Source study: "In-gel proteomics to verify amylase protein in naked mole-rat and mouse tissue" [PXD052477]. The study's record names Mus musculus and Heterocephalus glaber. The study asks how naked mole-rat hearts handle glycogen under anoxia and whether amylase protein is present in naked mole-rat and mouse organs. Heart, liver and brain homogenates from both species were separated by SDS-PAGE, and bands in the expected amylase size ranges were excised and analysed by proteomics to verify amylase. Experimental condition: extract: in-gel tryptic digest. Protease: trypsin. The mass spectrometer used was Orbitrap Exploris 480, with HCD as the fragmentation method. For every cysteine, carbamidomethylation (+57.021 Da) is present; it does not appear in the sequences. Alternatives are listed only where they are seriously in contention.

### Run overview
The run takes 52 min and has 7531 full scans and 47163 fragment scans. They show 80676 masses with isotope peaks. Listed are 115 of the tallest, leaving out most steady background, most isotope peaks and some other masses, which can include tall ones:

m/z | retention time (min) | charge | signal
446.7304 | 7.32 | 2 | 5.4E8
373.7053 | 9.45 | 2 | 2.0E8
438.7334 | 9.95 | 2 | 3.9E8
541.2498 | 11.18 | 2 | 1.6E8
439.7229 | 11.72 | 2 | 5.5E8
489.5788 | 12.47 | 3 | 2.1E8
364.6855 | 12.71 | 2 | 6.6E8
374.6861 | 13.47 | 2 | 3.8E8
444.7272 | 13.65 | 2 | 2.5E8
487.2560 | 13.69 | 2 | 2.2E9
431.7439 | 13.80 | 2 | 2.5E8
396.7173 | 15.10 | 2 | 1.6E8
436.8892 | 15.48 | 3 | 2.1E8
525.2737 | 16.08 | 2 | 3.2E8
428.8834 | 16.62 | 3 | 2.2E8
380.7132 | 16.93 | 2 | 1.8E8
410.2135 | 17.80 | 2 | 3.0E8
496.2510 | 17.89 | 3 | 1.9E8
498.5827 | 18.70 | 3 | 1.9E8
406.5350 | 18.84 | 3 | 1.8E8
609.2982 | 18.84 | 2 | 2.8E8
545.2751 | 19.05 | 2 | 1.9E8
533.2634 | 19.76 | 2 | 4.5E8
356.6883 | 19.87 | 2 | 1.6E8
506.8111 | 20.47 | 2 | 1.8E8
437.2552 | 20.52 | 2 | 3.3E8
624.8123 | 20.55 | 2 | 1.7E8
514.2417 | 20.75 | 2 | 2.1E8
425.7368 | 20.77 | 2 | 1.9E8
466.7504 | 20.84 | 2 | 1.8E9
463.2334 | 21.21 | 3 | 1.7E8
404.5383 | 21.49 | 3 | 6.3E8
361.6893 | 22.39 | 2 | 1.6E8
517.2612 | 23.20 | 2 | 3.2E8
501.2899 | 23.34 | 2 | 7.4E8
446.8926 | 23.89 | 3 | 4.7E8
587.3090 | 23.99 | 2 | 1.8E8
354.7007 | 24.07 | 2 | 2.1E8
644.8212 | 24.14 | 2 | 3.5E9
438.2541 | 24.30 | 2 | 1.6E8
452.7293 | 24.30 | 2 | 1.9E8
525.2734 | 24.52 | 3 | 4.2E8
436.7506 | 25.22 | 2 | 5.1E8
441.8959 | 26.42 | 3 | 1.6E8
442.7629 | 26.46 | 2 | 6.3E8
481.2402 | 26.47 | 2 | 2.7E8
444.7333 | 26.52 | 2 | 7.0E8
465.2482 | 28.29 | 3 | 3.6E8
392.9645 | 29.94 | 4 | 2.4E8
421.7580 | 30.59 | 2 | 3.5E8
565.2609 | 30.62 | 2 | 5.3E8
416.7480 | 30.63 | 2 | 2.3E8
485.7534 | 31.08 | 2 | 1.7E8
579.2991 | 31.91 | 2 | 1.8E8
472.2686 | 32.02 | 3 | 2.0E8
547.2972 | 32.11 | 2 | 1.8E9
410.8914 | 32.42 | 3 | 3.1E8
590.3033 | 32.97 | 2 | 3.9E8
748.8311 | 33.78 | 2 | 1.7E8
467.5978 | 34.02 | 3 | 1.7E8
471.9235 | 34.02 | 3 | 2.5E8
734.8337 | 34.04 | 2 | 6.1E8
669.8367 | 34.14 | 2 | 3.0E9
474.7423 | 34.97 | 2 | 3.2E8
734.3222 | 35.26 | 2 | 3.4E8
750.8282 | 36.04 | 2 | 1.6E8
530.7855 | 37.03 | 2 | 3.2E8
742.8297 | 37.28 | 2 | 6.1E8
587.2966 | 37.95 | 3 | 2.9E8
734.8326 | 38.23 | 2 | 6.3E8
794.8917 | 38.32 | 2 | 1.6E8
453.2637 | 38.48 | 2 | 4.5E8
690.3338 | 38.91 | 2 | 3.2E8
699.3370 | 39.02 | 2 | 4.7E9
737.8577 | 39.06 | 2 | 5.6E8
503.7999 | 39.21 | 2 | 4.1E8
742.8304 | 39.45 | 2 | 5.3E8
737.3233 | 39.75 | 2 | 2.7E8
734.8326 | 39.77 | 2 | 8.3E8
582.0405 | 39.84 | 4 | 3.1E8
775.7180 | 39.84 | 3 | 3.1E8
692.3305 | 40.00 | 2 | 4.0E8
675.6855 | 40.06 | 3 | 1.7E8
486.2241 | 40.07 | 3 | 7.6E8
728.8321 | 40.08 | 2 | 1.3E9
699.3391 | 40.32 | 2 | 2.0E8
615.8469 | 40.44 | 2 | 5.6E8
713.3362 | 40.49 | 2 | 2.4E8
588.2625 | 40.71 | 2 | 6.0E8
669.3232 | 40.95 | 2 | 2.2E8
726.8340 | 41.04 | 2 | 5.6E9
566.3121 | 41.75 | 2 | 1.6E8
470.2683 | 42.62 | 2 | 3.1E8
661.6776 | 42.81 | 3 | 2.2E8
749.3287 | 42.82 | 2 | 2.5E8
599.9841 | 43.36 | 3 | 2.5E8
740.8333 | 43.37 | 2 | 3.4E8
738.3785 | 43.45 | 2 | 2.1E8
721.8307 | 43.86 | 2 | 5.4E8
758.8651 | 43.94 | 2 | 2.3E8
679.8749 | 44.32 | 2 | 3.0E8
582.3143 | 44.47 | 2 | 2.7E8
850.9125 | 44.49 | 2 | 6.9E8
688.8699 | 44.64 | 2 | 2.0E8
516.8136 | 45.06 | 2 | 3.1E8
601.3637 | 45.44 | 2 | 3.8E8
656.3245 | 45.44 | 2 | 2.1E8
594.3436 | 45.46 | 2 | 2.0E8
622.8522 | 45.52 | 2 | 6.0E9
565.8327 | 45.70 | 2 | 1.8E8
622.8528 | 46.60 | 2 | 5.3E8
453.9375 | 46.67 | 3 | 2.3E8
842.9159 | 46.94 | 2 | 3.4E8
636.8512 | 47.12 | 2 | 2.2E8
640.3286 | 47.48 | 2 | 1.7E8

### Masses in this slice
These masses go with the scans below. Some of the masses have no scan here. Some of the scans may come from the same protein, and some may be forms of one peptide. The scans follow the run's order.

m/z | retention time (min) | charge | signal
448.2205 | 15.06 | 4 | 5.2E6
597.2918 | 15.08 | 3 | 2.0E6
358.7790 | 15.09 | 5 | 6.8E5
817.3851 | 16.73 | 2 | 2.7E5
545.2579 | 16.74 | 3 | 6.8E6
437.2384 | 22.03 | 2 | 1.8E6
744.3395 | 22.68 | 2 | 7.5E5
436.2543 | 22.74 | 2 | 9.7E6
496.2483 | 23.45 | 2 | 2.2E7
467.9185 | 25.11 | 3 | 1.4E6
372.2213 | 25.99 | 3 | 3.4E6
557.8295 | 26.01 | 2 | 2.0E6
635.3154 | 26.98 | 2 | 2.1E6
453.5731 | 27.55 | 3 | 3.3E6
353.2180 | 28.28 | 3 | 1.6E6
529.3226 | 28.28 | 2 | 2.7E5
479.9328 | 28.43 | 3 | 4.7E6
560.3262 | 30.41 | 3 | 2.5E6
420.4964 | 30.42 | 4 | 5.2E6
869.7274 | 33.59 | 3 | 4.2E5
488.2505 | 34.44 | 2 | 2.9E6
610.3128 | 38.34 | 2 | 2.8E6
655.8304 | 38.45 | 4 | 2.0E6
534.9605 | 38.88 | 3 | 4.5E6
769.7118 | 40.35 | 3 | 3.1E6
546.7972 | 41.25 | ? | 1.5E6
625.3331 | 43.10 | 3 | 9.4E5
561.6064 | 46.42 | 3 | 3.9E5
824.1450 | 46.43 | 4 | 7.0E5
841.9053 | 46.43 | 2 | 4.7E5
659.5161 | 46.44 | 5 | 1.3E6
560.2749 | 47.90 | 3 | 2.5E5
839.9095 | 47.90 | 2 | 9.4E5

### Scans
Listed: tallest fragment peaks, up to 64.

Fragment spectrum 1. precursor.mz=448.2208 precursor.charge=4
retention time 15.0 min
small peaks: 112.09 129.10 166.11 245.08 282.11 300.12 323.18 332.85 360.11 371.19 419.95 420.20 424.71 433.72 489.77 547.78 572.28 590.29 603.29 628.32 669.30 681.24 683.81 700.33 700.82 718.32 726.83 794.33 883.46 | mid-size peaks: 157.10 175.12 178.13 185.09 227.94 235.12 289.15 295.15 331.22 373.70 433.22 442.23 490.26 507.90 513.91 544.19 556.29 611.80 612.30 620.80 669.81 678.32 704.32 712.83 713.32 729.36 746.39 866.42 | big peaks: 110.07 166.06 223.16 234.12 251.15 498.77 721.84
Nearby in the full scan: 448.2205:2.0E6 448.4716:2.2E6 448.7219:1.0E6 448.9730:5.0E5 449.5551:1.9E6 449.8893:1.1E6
Ions assigned:
ion	m/z
y_1 +R	175.12
y_2 +R	331.22
y_2²⁺	166.11
y_5²⁺ +ANE	323.18
y_6 +T	746.39
y_6²⁺	373.70
y_7²⁺ +H	442.23
y_7³⁺	295.15
y_8²⁺ +I	498.77
y_8³⁺	332.85
y_9²⁺ +D	556.29
y_9³⁺	371.19
y_10²⁺ +E	620.80
y_11²⁺ +D	678.32
y_12²⁺ +S	721.84
y_13³⁺ +P	513.91
y_14⁴⁺ +H	419.95
b_2 +LH	251.15
b_7	794.33
y_5-NH3	628.32
y_6-NH3	729.36
y_7-NH3	866.42
y_7-H2O²⁺	433.22
y_7-NH3²⁺	433.72
y_8-H2O²⁺	489.77
y_8-NH3²⁺	490.26
y_9-NH3²⁺	547.78
y_10-H2O²⁺	611.80
y_10-NH3²⁺	612.30
y_11-NH3²⁺	669.81
y_12-H2O²⁺	712.83
y_12-NH3²⁺	713.32
a_2	223.16
PS-CO internal	157.10
PS internal	185.09
DE internal	245.08
PSD-H2O internal	282.11
PSD internal	300.12
DED internal	360.11
PSDED internal	544.19
imm(H)	110.07
imm(R-NH3)	112.09
Suggested sequence: LHPSDEDIHTANERR - very high, 99%

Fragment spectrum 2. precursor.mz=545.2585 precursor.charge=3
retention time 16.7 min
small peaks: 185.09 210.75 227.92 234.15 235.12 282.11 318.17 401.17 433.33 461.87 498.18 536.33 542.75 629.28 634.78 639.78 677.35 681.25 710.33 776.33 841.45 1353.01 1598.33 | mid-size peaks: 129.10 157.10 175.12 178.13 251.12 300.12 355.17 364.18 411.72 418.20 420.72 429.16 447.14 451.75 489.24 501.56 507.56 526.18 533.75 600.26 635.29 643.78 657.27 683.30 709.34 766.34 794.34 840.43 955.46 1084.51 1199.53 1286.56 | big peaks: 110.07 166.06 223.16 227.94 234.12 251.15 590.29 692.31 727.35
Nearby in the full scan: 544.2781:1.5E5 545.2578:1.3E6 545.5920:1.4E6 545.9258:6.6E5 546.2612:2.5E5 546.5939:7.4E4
Compared with scan 1, this peptide measures about 156.10 Da lighter. Recurring here: scan 1's b_2, b_7 and y_1. Shifted by that mass, divided by the ion's charge: that scan's y_6 to 590.29 (y_5 here), y_7²⁺ to 364.18 (y_6²⁺ here), y_8²⁺ to 420.72 (y_7²⁺ here), y_10²⁺ to 542.75 (y_9²⁺ here), y_11²⁺ to 600.26 (y_10²⁺ here).
Ions assigned:
ion	m/z
y_1 +R	175.12
y_3 +NE	418.20
y_4 +A	489.24
y_5 +T	590.29
y_6 +H	727.35
y_6²⁺	364.18
y_7 +I	840.43
y_7²⁺	420.72
y_8 +D	955.46
y_9 +E	1084.51
y_9²⁺	542.75
y_10 +D	1199.53
y_10²⁺	600.26
y_11 +S	1286.56
y_11²⁺	643.78
y_12²⁺ +P	692.31
y_13³⁺ +H	507.56
b_2 +LH	251.15
b_7	794.34
y_6-H2O	709.34
y_6-NH3	710.33
y_6-H2O²⁺	355.17
y_7-H2O²⁺	411.72
y_9-H2O²⁺	533.75
y_11-H2O²⁺	634.78
y_12-H2O²⁺	683.30
b_7-H2O	776.33
a_2	223.16
a_7	766.34
PS-CO internal	157.10
PS internal	185.09
PSD-H2O internal	282.11
PSD internal	300.12
PSDE internal	429.16
SDED internal	447.14
PSDEDI internal	657.27
imm(H)	110.07
y_11-H2O²⁺+i	635.29
Suggested sequence: LHPSDEDIHTANER - very high, 99%

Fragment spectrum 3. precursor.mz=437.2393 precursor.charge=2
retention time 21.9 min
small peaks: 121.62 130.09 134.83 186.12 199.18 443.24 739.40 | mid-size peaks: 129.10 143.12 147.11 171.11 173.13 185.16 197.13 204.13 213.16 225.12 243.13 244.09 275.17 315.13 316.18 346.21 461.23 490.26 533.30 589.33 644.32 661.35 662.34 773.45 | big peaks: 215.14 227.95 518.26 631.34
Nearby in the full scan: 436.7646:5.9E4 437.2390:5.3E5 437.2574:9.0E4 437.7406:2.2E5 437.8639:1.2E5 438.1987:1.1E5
Ions assigned:
ion	m/z
y_1 +K	147.11
y_2 +G	204.13
y_3 +A	275.17
y_4 +A	346.21
y_5 +D	461.23
y_6 +G	518.26
y_7 +I	631.34
y_7²⁺	316.18
b_2 +EL	243.13
y_1-H2O	129.10
y_1-NH3	130.09
y_2-H2O	186.12
b_2-H2O	225.12
a_2	215.14
IG-CO internal	143.12
IG internal	171.11
GDA internal	244.09
GDAA internal	315.13
Suggested sequence: ELIGDAAGK - very high, 99%

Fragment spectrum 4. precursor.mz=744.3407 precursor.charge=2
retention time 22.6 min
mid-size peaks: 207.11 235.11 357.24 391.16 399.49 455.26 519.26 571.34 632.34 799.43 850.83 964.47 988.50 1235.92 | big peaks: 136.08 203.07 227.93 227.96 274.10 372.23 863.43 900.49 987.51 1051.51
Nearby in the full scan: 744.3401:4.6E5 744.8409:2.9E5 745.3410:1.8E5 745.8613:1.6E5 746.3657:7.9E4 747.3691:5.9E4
Ions assigned:
ion	m/z
y_3 +PQK	372.23
y_4 +M(ox)	519.26
y_5 +L	632.34
y_8 +GSS	863.43
y_9 +T	964.47
y_10 +S	1051.51
b_2 +SD	203.07
b_3 +A	274.10
y_4-CH4SO	455.26
y_8-CH4SO	799.43
y_10-CH4SO	987.51
imm(Y)	136.08
Suggested sequence: SDAYSTGSSLM(ox)PQK - very high, 99%

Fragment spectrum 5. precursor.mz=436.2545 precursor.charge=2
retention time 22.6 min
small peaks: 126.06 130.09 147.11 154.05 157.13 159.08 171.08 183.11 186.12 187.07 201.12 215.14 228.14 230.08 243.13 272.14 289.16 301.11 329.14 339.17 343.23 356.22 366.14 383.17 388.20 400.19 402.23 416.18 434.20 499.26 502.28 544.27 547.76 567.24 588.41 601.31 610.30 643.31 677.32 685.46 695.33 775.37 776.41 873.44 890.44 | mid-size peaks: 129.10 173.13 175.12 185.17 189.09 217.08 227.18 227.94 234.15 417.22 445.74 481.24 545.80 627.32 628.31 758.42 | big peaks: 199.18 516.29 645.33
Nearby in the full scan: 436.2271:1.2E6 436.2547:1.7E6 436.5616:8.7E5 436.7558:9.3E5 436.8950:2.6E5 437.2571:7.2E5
Ions assigned:
ion	m/z
y_1 +R	175.12
y_2 +N	289.16
y_3 +Q	417.22
y_4 +V	516.29
y_5 +E	645.33
y_6 +L	758.42
b_2 +LL	227.18
b_3 +E	356.22
y_2-NH3	272.14
y_3-NH3	400.19
y_4-NH3	499.26
y_5-H2O	627.32
y_5-NH3	628.31
a_2	199.18
LE-CO internal	215.14
VQ internal	228.14
LE internal	243.13
Suggested sequence: LLEVQNR - very high, 99%

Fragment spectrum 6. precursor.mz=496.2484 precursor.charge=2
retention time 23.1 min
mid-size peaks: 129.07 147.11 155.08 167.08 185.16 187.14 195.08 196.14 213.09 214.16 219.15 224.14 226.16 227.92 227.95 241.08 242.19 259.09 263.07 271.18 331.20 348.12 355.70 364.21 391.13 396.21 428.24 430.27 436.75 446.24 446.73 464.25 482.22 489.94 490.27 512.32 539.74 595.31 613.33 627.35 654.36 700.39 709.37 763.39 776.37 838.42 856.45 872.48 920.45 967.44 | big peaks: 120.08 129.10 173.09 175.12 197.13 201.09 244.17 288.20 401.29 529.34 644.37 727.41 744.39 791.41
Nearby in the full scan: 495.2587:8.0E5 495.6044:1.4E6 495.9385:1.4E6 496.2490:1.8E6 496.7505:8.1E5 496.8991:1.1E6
Ions assigned:
ion	m/z
y_1 +R	175.12
y_2 +L	288.20
y_3 +I	401.29
y_4 +Q	529.34
y_5 +D	644.37
y_6 +M(ox)	791.41
y_6²⁺	396.21
y_7 +E	920.45
b_2 +AE	201.09
b_3 +M(ox)	348.12
y_2-NH3	271.18
y_4-NH3	512.32
y_5-NH3	627.35
y_6-CH4SO	727.41
y_6-CH4SO²⁺	364.21
y_7-CH4SO	856.45
a_2	173.09
precursor-CH4SO²⁺	464.25
M(ox)DQ internal	391.13
Suggested sequence: AEM(ox)DQILR - very high, 99%

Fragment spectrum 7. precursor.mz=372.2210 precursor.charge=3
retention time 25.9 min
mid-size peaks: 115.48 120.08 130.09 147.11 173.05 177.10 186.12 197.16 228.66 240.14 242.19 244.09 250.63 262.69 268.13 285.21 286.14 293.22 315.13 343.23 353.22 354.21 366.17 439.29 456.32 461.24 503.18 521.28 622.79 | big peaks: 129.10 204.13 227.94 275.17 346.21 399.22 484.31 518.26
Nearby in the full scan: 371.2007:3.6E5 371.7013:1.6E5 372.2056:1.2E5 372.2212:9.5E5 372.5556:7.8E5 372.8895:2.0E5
Relative to scan 3, the neutral mass is about 241.18 Da heavier. Recurring here: scan 3's y_1, y_2, y_3, y_4, y_5 and y_6. Shifted by that mass: scan 3's b_2 to 484.31 (b_4 here).
Ions assigned:
ion	m/z
y_1 +K	147.11
y_2 +G	204.13
y_3 +A	275.17
y_4 +A	346.21
y_5 +D	461.24
y_6 +G	518.26
b_2 +LK	242.19
b_4 +EL	484.31
y_1-H2O	129.10
y_1-NH3	130.09
y_2-H2O	186.12
y_6-H2O²⁺	250.63
b_3-H2O	353.22
a_3	343.23
a_4	456.32
GD internal	173.05
GDA internal	244.09
IGD internal	286.14
GDAA internal	315.13
LIGD internal	399.22
Suggested sequence: LKELIGDAAGK - very high, 99%

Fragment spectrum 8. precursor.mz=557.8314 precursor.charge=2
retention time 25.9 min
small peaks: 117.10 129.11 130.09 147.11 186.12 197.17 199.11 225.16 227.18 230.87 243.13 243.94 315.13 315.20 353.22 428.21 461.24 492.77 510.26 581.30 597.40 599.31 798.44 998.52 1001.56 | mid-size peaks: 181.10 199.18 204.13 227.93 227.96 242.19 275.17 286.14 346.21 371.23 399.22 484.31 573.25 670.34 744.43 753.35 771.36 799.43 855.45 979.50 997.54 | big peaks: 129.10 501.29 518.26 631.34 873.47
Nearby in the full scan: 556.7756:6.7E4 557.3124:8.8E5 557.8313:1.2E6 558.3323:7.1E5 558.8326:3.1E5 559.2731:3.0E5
The same neutral mass as scan 7, in a different charge state and at about the same time. Shared peaks include that scan's b_2, b_4, y_1, y_2, y_3, y_4, y_5 and y_6.
Ions assigned:
ion	m/z
y_1 +K	147.11
y_2 +G	204.13
y_3 +A	275.17
y_4 +A	346.21
y_5 +D	461.24
y_6 +G	518.26
y_7 +I	631.34
y_8 +L	744.43
y_9 +E	873.47
y_10 +K	1001.56
y_10²⁺	501.29
b_2 +LK	242.19
b_3 +E	371.23
b_4 +L	484.31
b_5 +I	597.40
y_1-H2O	129.10
y_1-NH3	130.09
y_2-H2O	186.12
y_9-H2O	855.45
y_10-NH3²⁺	492.77
b_2-NH3	225.16
b_3-H2O	353.22
LI-CO internal	199.18
LI internal	227.18
EL internal	243.13
IGD internal	286.14
GDAA internal	315.13
LIGD internal	399.22
Suggested sequence: LKELIGDAAGK - high, 90%

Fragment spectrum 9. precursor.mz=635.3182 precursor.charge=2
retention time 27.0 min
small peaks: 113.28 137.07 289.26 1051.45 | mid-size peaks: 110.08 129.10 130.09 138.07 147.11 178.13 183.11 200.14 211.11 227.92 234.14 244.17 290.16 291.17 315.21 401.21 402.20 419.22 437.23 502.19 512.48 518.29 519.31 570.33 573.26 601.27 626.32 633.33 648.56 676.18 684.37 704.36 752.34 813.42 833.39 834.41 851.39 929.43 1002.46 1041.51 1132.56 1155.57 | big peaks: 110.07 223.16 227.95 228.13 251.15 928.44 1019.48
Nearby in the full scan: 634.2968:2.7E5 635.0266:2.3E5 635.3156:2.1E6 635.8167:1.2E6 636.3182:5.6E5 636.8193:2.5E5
Ions assigned:
ion	m/z
y_1 +K	147.11
y_2 +S	234.14
y_3 +G	291.17
y_4 +Q	419.22
y_5 +V	518.29
y_6 +D	633.33
y_7 +A	704.36
y_8 +E	833.39
y_9 +W	1019.48
y_10 +L	1132.56
b_2 +HL	251.15
b_3 +W	437.23
b_6 +EAD	752.34
b_7 +V	851.39
y_1-H2O	129.10
y_1-NH3	130.09
y_4-H2O	401.21
y_4-NH3	402.20
y_9-NH3	1002.46
a_2	223.16
precursor-H2O²⁺	626.32
VQ-CO internal	200.14
VQ internal	228.13
WEAD internal	502.19
imm(H)	110.07
Suggested sequence: HLWEADVQGSK - very high, 99%

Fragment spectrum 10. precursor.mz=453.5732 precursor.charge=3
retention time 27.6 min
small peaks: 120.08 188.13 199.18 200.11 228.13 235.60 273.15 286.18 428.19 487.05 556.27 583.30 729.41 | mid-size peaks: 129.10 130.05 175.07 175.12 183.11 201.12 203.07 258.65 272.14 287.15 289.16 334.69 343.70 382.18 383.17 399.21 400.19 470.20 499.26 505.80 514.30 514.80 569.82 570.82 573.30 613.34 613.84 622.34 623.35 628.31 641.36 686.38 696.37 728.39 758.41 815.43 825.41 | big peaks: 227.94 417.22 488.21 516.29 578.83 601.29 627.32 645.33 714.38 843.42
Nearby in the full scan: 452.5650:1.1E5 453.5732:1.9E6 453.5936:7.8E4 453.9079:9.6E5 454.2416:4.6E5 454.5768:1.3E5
Relative to scan 5, this peptide measures about 487.20 Da heavier. The peaks in common include scan 5's y_1, y_2, y_3, y_4, y_5 and y_6. Shifted by that mass: scan 5's b_2 to 714.38 (b_6 here), b_3 to 843.42 (b_7 here).
Ions assigned:
ion	m/z
y_1 +R	175.12
y_2 +N	289.16
y_3 +Q	417.22
y_4 +V	516.29
y_4²⁺	258.65
y_5 +E	645.33
y_6 +L	758.41
y_8²⁺ +RL	514.30
y_9²⁺ +E	578.83
y_10²⁺ +S	622.34
b_2 +DS	203.07
b_4 +ER	488.21
b_5 +L	601.29
b_6 +L	714.38
b_7 +E	843.42
y_2-NH3	272.14
y_3-H2O	399.21
y_3-NH3	400.19
y_4-NH3	499.26
y_5-H2O	627.32
y_9-H2O²⁺	569.82
y_10-H2O²⁺	613.34
b_4-H2O	470.20
b_4-H2O²⁺	235.60
b_6-H2O	696.37
b_7-H2O	825.41
a_2	175.07
a_5	573.30
a_6	686.38
a_7	815.43
VQ internal	228.13
y_10-H2O²⁺+i	613.84
Suggested sequence: DSERLLEVQNR - very high, 99%

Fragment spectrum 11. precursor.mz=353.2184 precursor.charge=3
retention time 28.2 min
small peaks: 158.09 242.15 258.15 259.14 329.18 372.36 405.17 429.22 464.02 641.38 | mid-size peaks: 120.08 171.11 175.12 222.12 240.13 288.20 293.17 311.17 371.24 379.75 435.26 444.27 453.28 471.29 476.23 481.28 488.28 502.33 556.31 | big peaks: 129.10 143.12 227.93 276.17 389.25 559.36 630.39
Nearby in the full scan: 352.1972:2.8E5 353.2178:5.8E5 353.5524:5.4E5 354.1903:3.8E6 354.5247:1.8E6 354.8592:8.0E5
Ions assigned:
ion	m/z
y_1 +R	175.12
y_2 +T	276.17
y_3 +L	389.25
y_4 +L	502.33
y_5 +G	559.36
y_6 +A	630.39
y_7²⁺ +K	379.75
y_8²⁺ +E	444.27
b_2 +GL	171.11
b_6	556.31
y_1-NH3	158.09
y_2-NH3	259.14
y_3-H2O	371.24
y_8-H2O²⁺	435.26
b_5-H2O	481.28
a_2	143.12
EK-H2O internal	240.13
EK internal	258.15
Suggested sequence: GLEKAGLLTR - very high, 99%

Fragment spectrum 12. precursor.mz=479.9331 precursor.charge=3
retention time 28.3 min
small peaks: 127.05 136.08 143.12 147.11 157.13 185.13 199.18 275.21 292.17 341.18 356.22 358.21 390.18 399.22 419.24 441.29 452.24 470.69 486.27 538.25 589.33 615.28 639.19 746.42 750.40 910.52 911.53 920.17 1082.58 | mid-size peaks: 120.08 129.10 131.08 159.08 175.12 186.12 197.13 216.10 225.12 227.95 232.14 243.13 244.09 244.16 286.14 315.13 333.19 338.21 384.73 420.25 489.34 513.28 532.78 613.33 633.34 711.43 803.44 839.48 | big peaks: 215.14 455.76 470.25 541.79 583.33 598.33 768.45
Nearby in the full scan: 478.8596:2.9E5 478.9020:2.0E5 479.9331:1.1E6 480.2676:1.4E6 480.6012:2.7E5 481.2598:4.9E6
Compared with scan 3, this peptide measures about 564.31 Da heavier. Recurring here: that scan's b_2. Shifted by that mass: scan 3's y_1 to 711.43 (y_6 here), y_2 to 768.45 (y_7 here), y_3 to 839.48 (y_8 here), y_4 to 910.52 (y_9 here), y_6 to 1082.58 (y_11 here).
Ions assigned:
ion	m/z
y_1 +R	175.12
y_2 +G	232.14
y_3 +T	333.19
y_4 +H	470.25
y_5 +L	583.33
y_5²⁺	292.17
y_6 +K	711.43
y_7 +G	768.45
y_7²⁺	384.73
y_8 +A	839.48
y_8²⁺	420.25
y_9 +A	910.52
y_9²⁺	455.76
y_10²⁺ +D	513.28
y_11 +G	1082.58
y_11²⁺	541.79
y_12²⁺ +I	598.33
y_12³⁺	399.22
b_2 +EL	243.13
b_3 +I	356.22
y_4-H2O	452.24
y_11-H2O²⁺	532.78
y_12-H2O²⁺	589.33
b_2-H2O	225.12
b_3-H2O	338.21
a_2	215.14
TG-CO internal	131.08
TG internal	159.08
GK internal	186.12
GDA internal	244.09
IGD internal	286.14
GDAA internal	315.13
Suggested sequence: ELIGDAAGKLHTGR - very high, 99%

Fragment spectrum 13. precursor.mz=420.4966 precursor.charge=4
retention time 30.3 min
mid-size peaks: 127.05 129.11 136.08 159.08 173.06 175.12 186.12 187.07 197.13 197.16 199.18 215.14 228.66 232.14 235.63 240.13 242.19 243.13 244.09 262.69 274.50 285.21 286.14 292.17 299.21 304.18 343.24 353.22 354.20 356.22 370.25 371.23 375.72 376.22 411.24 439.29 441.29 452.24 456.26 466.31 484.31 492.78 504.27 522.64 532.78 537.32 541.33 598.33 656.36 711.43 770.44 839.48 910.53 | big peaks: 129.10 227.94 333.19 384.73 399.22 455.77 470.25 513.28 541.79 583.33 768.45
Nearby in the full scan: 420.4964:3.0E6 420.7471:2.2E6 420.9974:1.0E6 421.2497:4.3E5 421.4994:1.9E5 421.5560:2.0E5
Relative to scan 12, the neutral mass is about 241.18 Da heavier. Shared peaks include scan 12's y_7²⁺, y_8, y_9, y_9²⁺, y_10²⁺, y_11²⁺, y_12²⁺ and y_12³⁺. Moved by the same mass: that scan's b_2 to 484.31 (b_4 here).
Ions assigned:
ion	m/z
y_1 +R	175.12
y_2 +G	232.14
y_3 +T	333.19
y_4 +H	470.25
y_4²⁺	235.63
y_5 +L	583.33
y_5²⁺	292.17
y_6 +K	711.43
y_6²⁺	356.22
y_7 +G	768.45
y_7²⁺	384.73
y_8 +A	839.48
y_9 +A	910.53
y_9²⁺	455.77
y_9³⁺	304.18
y_10²⁺ +D	513.28
y_11²⁺ +G	541.79
y_12²⁺ +I	598.33
y_12³⁺	399.22
y_15³⁺ +KEL	522.64
b_2 +LK	242.19
b_3 +E	371.23
b_4 +L	484.31
b_9²⁺	456.26
y_4-H2O	452.24
y_7-H2O²⁺	375.72
y_8-H2O²⁺	411.24
y_10-H2O²⁺	504.27
y_11-H2O²⁺	532.78
b_3-H2O	353.22
b_3-NH3	354.20
b_4-H2O	466.31
b_7-H2O²⁺	376.22
a_3	343.24
TG internal	159.08
GD internal	173.06
GK internal	186.12
DA internal	187.07
EL-CO internal	215.14
EL internal	243.13
GDA internal	244.09
IGD internal	286.14
GKL internal	299.21
imm(R)	129.11
Suggested sequence: LKELIGDAAGKLHTGR - very high, 99%

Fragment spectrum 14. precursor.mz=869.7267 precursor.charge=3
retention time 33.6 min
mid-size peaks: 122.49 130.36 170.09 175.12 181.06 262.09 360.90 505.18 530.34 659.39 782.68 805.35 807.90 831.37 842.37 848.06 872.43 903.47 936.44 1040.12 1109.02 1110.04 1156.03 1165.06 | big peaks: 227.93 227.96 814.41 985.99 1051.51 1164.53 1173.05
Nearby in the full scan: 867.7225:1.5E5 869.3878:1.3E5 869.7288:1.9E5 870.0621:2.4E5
Ions assigned: none made
Suggested sequence: unassigned

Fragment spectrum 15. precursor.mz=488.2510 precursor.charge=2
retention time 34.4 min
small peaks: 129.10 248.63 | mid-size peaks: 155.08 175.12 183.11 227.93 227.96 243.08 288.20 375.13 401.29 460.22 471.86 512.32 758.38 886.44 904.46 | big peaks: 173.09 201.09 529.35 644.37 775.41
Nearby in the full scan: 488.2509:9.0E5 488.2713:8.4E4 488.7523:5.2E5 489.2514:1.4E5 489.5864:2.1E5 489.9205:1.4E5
Against scan 6, this peptide measures about 15.99 Da lighter. Shared peaks include scan 6's b_2, y_1, y_2, y_3, y_4 and y_5. Shifted by that mass: that scan's y_6 to 775.41, y_7 to 904.46.
Ions assigned:
ion	m/z
y_1 +R	175.12
y_2 +L	288.20
y_3 +I	401.29
y_4 +Q	529.35
y_5 +D	644.37
y_6 +M	775.41
y_7 +E	904.46
b_2 +AE	201.09
y_4-NH3	512.32
y_6-NH3	758.38
a_2	173.09
MDQ internal	375.13
Suggested sequence: AEMDQILR - very high, 99%

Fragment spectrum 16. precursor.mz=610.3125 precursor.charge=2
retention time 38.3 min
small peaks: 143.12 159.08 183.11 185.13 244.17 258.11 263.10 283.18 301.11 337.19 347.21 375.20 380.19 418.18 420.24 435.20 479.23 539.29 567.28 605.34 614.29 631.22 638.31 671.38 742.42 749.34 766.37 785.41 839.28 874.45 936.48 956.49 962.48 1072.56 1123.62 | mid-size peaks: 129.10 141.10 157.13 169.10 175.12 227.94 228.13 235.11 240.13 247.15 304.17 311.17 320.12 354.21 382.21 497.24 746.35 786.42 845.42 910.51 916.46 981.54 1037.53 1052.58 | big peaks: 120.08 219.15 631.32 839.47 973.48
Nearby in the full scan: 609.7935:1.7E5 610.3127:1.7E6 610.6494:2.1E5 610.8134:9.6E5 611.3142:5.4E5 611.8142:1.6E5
Ions assigned:
ion	m/z
y_1 +R	175.12
y_3 +ME	435.20
y_5 +PV	631.32
y_6 +D	746.35
y_7 +V	845.42
y_9 +GA	973.48
b_2 +FV	247.15
b_3 +G	304.17
b_4 +A	375.20
b_8	785.41
b_9 +M	916.46
y_3-NH3	418.18
y_5-NH3	614.29
a_2	219.15
a_4	347.21
VGA internal	228.13
imm(F)	120.08
Suggested sequence: FVGAVDPVMER - very high, 99%

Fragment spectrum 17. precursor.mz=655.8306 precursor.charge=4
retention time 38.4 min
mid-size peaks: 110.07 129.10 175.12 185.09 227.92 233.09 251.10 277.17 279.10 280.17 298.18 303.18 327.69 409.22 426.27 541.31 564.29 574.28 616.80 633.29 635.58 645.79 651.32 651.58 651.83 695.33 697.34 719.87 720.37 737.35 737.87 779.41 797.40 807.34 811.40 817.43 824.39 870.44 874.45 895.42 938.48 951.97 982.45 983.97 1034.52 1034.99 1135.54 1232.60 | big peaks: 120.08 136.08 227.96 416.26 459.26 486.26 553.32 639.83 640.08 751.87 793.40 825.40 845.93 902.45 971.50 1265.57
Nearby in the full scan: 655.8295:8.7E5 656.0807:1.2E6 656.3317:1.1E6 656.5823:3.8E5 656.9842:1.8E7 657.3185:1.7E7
Ions assigned:
ion	m/z
y_1 +R	175.12
y_2 +Q	303.18
y_3 +L	416.26
y_4 +H	553.32
y_4²⁺	277.17
y_5²⁺ +T	327.69
y_6 +Y	817.43
y_6²⁺	409.22
y_7 +G	874.45
y_8 +P	971.50
y_8²⁺	486.26
b_11²⁺	645.79
b_12²⁺ +V	695.33
b_13²⁺ +L	751.87
b_14²⁺ +F	825.40
b_16²⁺ +PG	902.45
b_17²⁺ +Y	983.97
b_2-CH4SO	185.09
precursor-CH4SO⁴⁺	639.83
precursor-H2O⁴⁺	651.32
precursor-NH3⁴⁺	651.58
imm(H)	110.07
imm(F)	120.08
imm(Y)	136.08
precursor-CH4SO⁴⁺+i	640.08
precursor-NH3⁴⁺+i	651.83
Suggested sequence: TM(ox)VDRAEAERDVLFPGYTHLQR - very high, 99%

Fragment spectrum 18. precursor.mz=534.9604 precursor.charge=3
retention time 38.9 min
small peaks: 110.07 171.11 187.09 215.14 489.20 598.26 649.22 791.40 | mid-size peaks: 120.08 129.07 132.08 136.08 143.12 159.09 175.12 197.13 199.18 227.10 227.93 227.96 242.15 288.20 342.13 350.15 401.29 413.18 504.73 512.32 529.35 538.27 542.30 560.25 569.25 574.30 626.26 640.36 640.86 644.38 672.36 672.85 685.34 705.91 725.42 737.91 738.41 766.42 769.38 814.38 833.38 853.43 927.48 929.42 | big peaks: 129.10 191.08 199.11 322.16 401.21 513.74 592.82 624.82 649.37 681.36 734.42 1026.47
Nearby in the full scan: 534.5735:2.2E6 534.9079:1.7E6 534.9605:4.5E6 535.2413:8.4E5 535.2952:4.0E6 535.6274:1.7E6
Against scan 6, this peptide measures about 611.38 Da heavier. The peaks in common include that scan's y_1, y_2, y_3, y_4, y_5 and y_6.
Ions assigned:
ion	m/z
y_1 +R	175.12
y_2 +L	288.20
y_3 +I	401.29
y_4 +Q	529.35
y_5 +D	644.38
y_6 +M(ox)	791.40
y_9²⁺ +RAE	574.30
y_10²⁺ +T	624.82
y_11²⁺ +L	681.36
y_12²⁺ +L	737.91
y_13²⁺ +G	766.42
b_2 +AG	129.07
b_3 +L	242.15
y_4-NH3	512.32
y_9-CH4SO²⁺	542.30
y_10-CH4SO²⁺	592.82
y_11-CH4SO²⁺	649.37
y_11-H2O²⁺	672.36
y_11-NH3²⁺	672.85
y_12-CH4SO²⁺	705.91
y_13-CH4SO²⁺	734.42
y_12²⁺+i	738.41
Suggested sequence: AGLLTRAEM(ox)DQILR - very high, 99%

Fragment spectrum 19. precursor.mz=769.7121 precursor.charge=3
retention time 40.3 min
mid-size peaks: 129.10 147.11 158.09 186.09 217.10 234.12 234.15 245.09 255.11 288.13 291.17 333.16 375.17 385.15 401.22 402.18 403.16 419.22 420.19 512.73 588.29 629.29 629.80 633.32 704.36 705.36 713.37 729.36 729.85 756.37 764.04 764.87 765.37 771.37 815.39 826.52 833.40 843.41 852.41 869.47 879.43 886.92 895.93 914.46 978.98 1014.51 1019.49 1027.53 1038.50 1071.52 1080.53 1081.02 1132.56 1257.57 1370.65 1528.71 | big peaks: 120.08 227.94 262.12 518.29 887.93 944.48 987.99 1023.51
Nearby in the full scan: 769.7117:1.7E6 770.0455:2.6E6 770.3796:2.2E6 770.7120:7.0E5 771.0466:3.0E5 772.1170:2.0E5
Against scan 9, the neutral mass is about 1037.49 Da heavier. Recurring here: scan 9's y_3, y_4, y_5, y_6, y_7, y_8, y_9 and y_10.
Ions assigned:
ion	m/z
y_1 +K	147.11
y_2 +S	234.15
y_3 +G	291.17
y_4 +Q	419.22
y_5 +V	518.29
y_6 +D	633.32
y_7 +A	704.36
y_8 +E	833.40
y_9 +W	1019.49
y_10 +L	1132.56
y_12²⁺ +RH	713.37
y_14²⁺ +YD	852.41
y_15²⁺ +A	887.93
y_16²⁺ +I	944.48
y_17²⁺ +S	987.99
y_18²⁺ +A	1023.51
y_19²⁺ +N	1080.53
b_2 +FN	262.12
b_3 +A	333.16
b_4 +S	420.19
b_9	1038.50
b_10²⁺ +H	588.29
b_19²⁺	1081.02
y_1-H2O	129.10
y_4-H2O	401.22
y_8-H2O	815.39
y_14-H2O²⁺	843.41
y_15-NH3²⁺	879.43
y_17-H2O²⁺	978.98
y_18-H2O²⁺	1014.51
y_19-H2O²⁺	1071.52
b_2-NH3	245.09
b_4-H2O	402.18
b_4-NH3	403.16
b_12-NH3²⁺	729.36
b_15-NH3²⁺	886.92
a_2	234.12
precursor-NH3³⁺	764.04
NA-CO internal	158.09
NA internal	186.09
imm(F)	120.08
Suggested sequence: FNASIAYDRHLWEADVQGSK - very high, 99%

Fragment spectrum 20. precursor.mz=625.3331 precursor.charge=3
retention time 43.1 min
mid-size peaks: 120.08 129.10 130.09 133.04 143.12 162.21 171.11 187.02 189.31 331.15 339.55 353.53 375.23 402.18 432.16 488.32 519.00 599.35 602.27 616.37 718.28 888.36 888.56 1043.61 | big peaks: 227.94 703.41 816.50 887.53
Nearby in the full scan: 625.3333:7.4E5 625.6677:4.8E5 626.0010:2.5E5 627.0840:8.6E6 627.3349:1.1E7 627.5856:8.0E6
Ions assigned:
ion	m/z
y_3 +SLR	375.23
y_4 +L	488.32
y_5 +Q	616.37
y_6 +S	703.41
y_7 +L	816.50
y_8 +A	887.53
y_10 +GV	1043.61
b_2 +AV	171.11
b_3 +C	331.15
b_4 +A	402.18
b_6 +AE	602.27
y_5-NH3	599.35
a_2	143.12
CAAE internal	432.16
imm(C(cam))	133.04
Suggested sequence: AVCAAETQGVALSQLSLR - very high, 99%

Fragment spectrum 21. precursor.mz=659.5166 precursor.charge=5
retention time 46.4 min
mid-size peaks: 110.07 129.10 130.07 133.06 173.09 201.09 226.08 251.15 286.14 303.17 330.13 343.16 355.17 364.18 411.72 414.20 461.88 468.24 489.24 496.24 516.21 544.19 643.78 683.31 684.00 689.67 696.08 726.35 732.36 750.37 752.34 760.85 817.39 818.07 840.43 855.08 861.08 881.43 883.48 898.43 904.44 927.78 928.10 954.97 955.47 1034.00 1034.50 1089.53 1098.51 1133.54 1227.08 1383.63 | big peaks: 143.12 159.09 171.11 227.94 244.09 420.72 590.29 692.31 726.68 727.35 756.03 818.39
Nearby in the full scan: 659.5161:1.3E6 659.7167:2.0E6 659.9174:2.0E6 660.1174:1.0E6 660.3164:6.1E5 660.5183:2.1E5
Relative to scan 2, the neutral mass is about 1659.79 Da heavier. Recurring here: that scan's y_5, y_6, y_6²⁺, y_7, y_7²⁺, y_8, y_11²⁺ and y_12²⁺.
Ions assigned:
ion	m/z
y_4	489.24
y_5 +T	590.29
y_6 +H	727.35
y_6²⁺	364.18
y_7 +I	840.43
y_7²⁺	420.72
y_8 +D	955.47
y_11²⁺ +SDE	643.78
y_12 +P	1383.63
y_12²⁺	692.31
y_12³⁺	461.88
y_13²⁺ +H	760.85
y_14²⁺ +L	817.39
y_15²⁺ +K	881.43
y_16²⁺ +F	954.97
y_18²⁺ +GT	1034.00
y_18³⁺	689.67
y_19³⁺ +Q	732.36
y_20²⁺ +A	1133.54
y_20³⁺	756.03
y_21³⁺ +W	818.07
y_22³⁺ +E	861.08
y_24³⁺ +AE	927.78
b_2 +GL	171.11
b_3 +D	286.14
b_4 +Q	414.20
y_6-H2O²⁺	355.17
y_7-H2O²⁺	411.72
y_12-H2O²⁺	683.31
y_13-NH3²⁺	752.34
y_19-NH3²⁺	1089.53
b_5-NH3	496.24
a_2	143.12
TA internal	173.09
AE internal	201.09
DQ internal	244.09
LH internal	251.15
AEE internal	330.13
DQV internal	343.16
AEEW internal	516.21
PSDED internal	544.19
imm(H)	110.07
imm(W)	159.09
y_18²⁺+i	1034.50
Suggested sequence: GLDQVAEEWAQGTFKLHPSDEDIHTANER - very high, 99%

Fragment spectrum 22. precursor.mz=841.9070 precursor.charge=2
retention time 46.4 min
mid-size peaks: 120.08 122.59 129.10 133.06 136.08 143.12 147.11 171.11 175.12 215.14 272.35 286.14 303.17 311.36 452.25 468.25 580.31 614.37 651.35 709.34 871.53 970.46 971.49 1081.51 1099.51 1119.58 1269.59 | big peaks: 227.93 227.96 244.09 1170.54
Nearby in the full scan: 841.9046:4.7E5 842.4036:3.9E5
Ions assigned:
ion	m/z
y_1 +K	147.11
y_4 +GTF	452.25
y_5 +Q	580.31
y_6 +A	651.35
y_8 +EW(kyn)	970.46
y_9 +E	1099.51
y_10 +A	1170.54
b_2 +GL	171.11
b_3 +D	286.14
y_1-H2O	129.10
y_9-H2O	1081.51
a_2	143.12
DQ internal	244.09
imm(F)	120.08
Suggested sequence: GLDQVAEEW(kyn)AQGTFK - high, 85%

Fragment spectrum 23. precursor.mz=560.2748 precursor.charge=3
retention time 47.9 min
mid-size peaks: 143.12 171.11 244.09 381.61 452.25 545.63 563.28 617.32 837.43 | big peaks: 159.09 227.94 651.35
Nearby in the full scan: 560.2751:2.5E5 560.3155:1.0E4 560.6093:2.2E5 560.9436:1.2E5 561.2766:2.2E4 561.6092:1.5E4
Compared with scan 22, the neutral mass is about 4.00 Da lighter. Shared peaks include that scan's b_2, y_4 and y_6.
Ions assigned:
ion	m/z
y_4	452.25
y_6 +AQ	651.35
y_7 +W	837.43
b_2 +GL	171.11
y_5-NH3	563.28
a_2	143.12
DQ internal	244.09
imm(W)	159.09
Suggested sequence: GLDQVAEEWAQGTFK - high, 90%

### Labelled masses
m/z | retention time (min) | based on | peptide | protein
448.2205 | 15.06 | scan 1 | LHPSDEDIHTANERR | ASL
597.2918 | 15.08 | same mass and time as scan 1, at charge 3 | LHPSDEDIHTANERR | ASL
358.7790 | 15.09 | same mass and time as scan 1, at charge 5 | LHPSDEDIHTANERR | ASL
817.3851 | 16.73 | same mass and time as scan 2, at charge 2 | LHPSDEDIHTANER | ASL
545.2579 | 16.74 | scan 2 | LHPSDEDIHTANER | ASL
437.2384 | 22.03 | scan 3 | ELIGDAAGK | ASL
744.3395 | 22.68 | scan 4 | SDAYSTGSSLM(ox)PQK | ASL
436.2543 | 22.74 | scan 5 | LLEVQNR | ASL
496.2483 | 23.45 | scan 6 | AEM(ox)DQILR | ASL
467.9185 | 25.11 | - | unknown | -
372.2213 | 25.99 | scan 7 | LKELIGDAAGK | ASL
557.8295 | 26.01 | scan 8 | LKELIGDAAGK | ASL
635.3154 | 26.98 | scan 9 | HLWEADVQGSK | ASL
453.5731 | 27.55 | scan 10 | DSERLLEVQNR | ASL
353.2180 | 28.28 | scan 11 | GLEKAGLLTR | ASL
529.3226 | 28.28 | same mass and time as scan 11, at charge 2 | GLEKAGLLTR | ASL
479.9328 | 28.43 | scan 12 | ELIGDAAGKLHTGR | ASL
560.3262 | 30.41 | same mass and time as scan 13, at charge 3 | LKELIGDAAGKLHTGR | ASL
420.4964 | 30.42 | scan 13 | LKELIGDAAGKLHTGR | ASL
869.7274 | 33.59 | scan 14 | unknown | -
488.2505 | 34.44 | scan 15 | AEMDQILR | ASL
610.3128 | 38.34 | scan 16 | FVGAVDPVMER | ASL
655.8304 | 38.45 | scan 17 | TM(ox)VDRAEAERDVLFPGYTHLQR | ASL
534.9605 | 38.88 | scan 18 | AGLLTRAEM(ox)DQILR | ASL
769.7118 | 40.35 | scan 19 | FNASIAYDRHLWEADVQGSK | ASL
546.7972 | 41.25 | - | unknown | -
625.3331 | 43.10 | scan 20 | AVCAAETQGVALSQLSLR | ASL
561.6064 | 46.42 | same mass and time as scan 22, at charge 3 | GLDQVAEEW(kyn)AQGTFK | ASL
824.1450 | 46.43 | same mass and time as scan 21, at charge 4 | GLDQVAEEWAQGTFKLHPSDEDIHTANER | ASL
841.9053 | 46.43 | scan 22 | GLDQVAEEW(kyn)AQGTFK | ASL
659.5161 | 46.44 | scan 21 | GLDQVAEEWAQGTFKLHPSDEDIHTANER | ASL
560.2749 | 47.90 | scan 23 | GLDQVAEEWAQGTFK | ASL
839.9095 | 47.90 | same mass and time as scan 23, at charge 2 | GLDQVAEEWAQGTFK | ASL

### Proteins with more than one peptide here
- Scans 1, 2, 3, 4, 5, 6, 7, 8, 9, 10, 11, 12, 13, 15, 16, 17, 18, 19, 20, 21, 22 and 23: 19 peptides of Argininosuccinate lyase (ASL, A0A0N8ESY0, Heterocephalus glaber). These scans cover residues 13-43, 48-111, 142-163, 183-193, 274-287 and 394-411 of its 472 residues.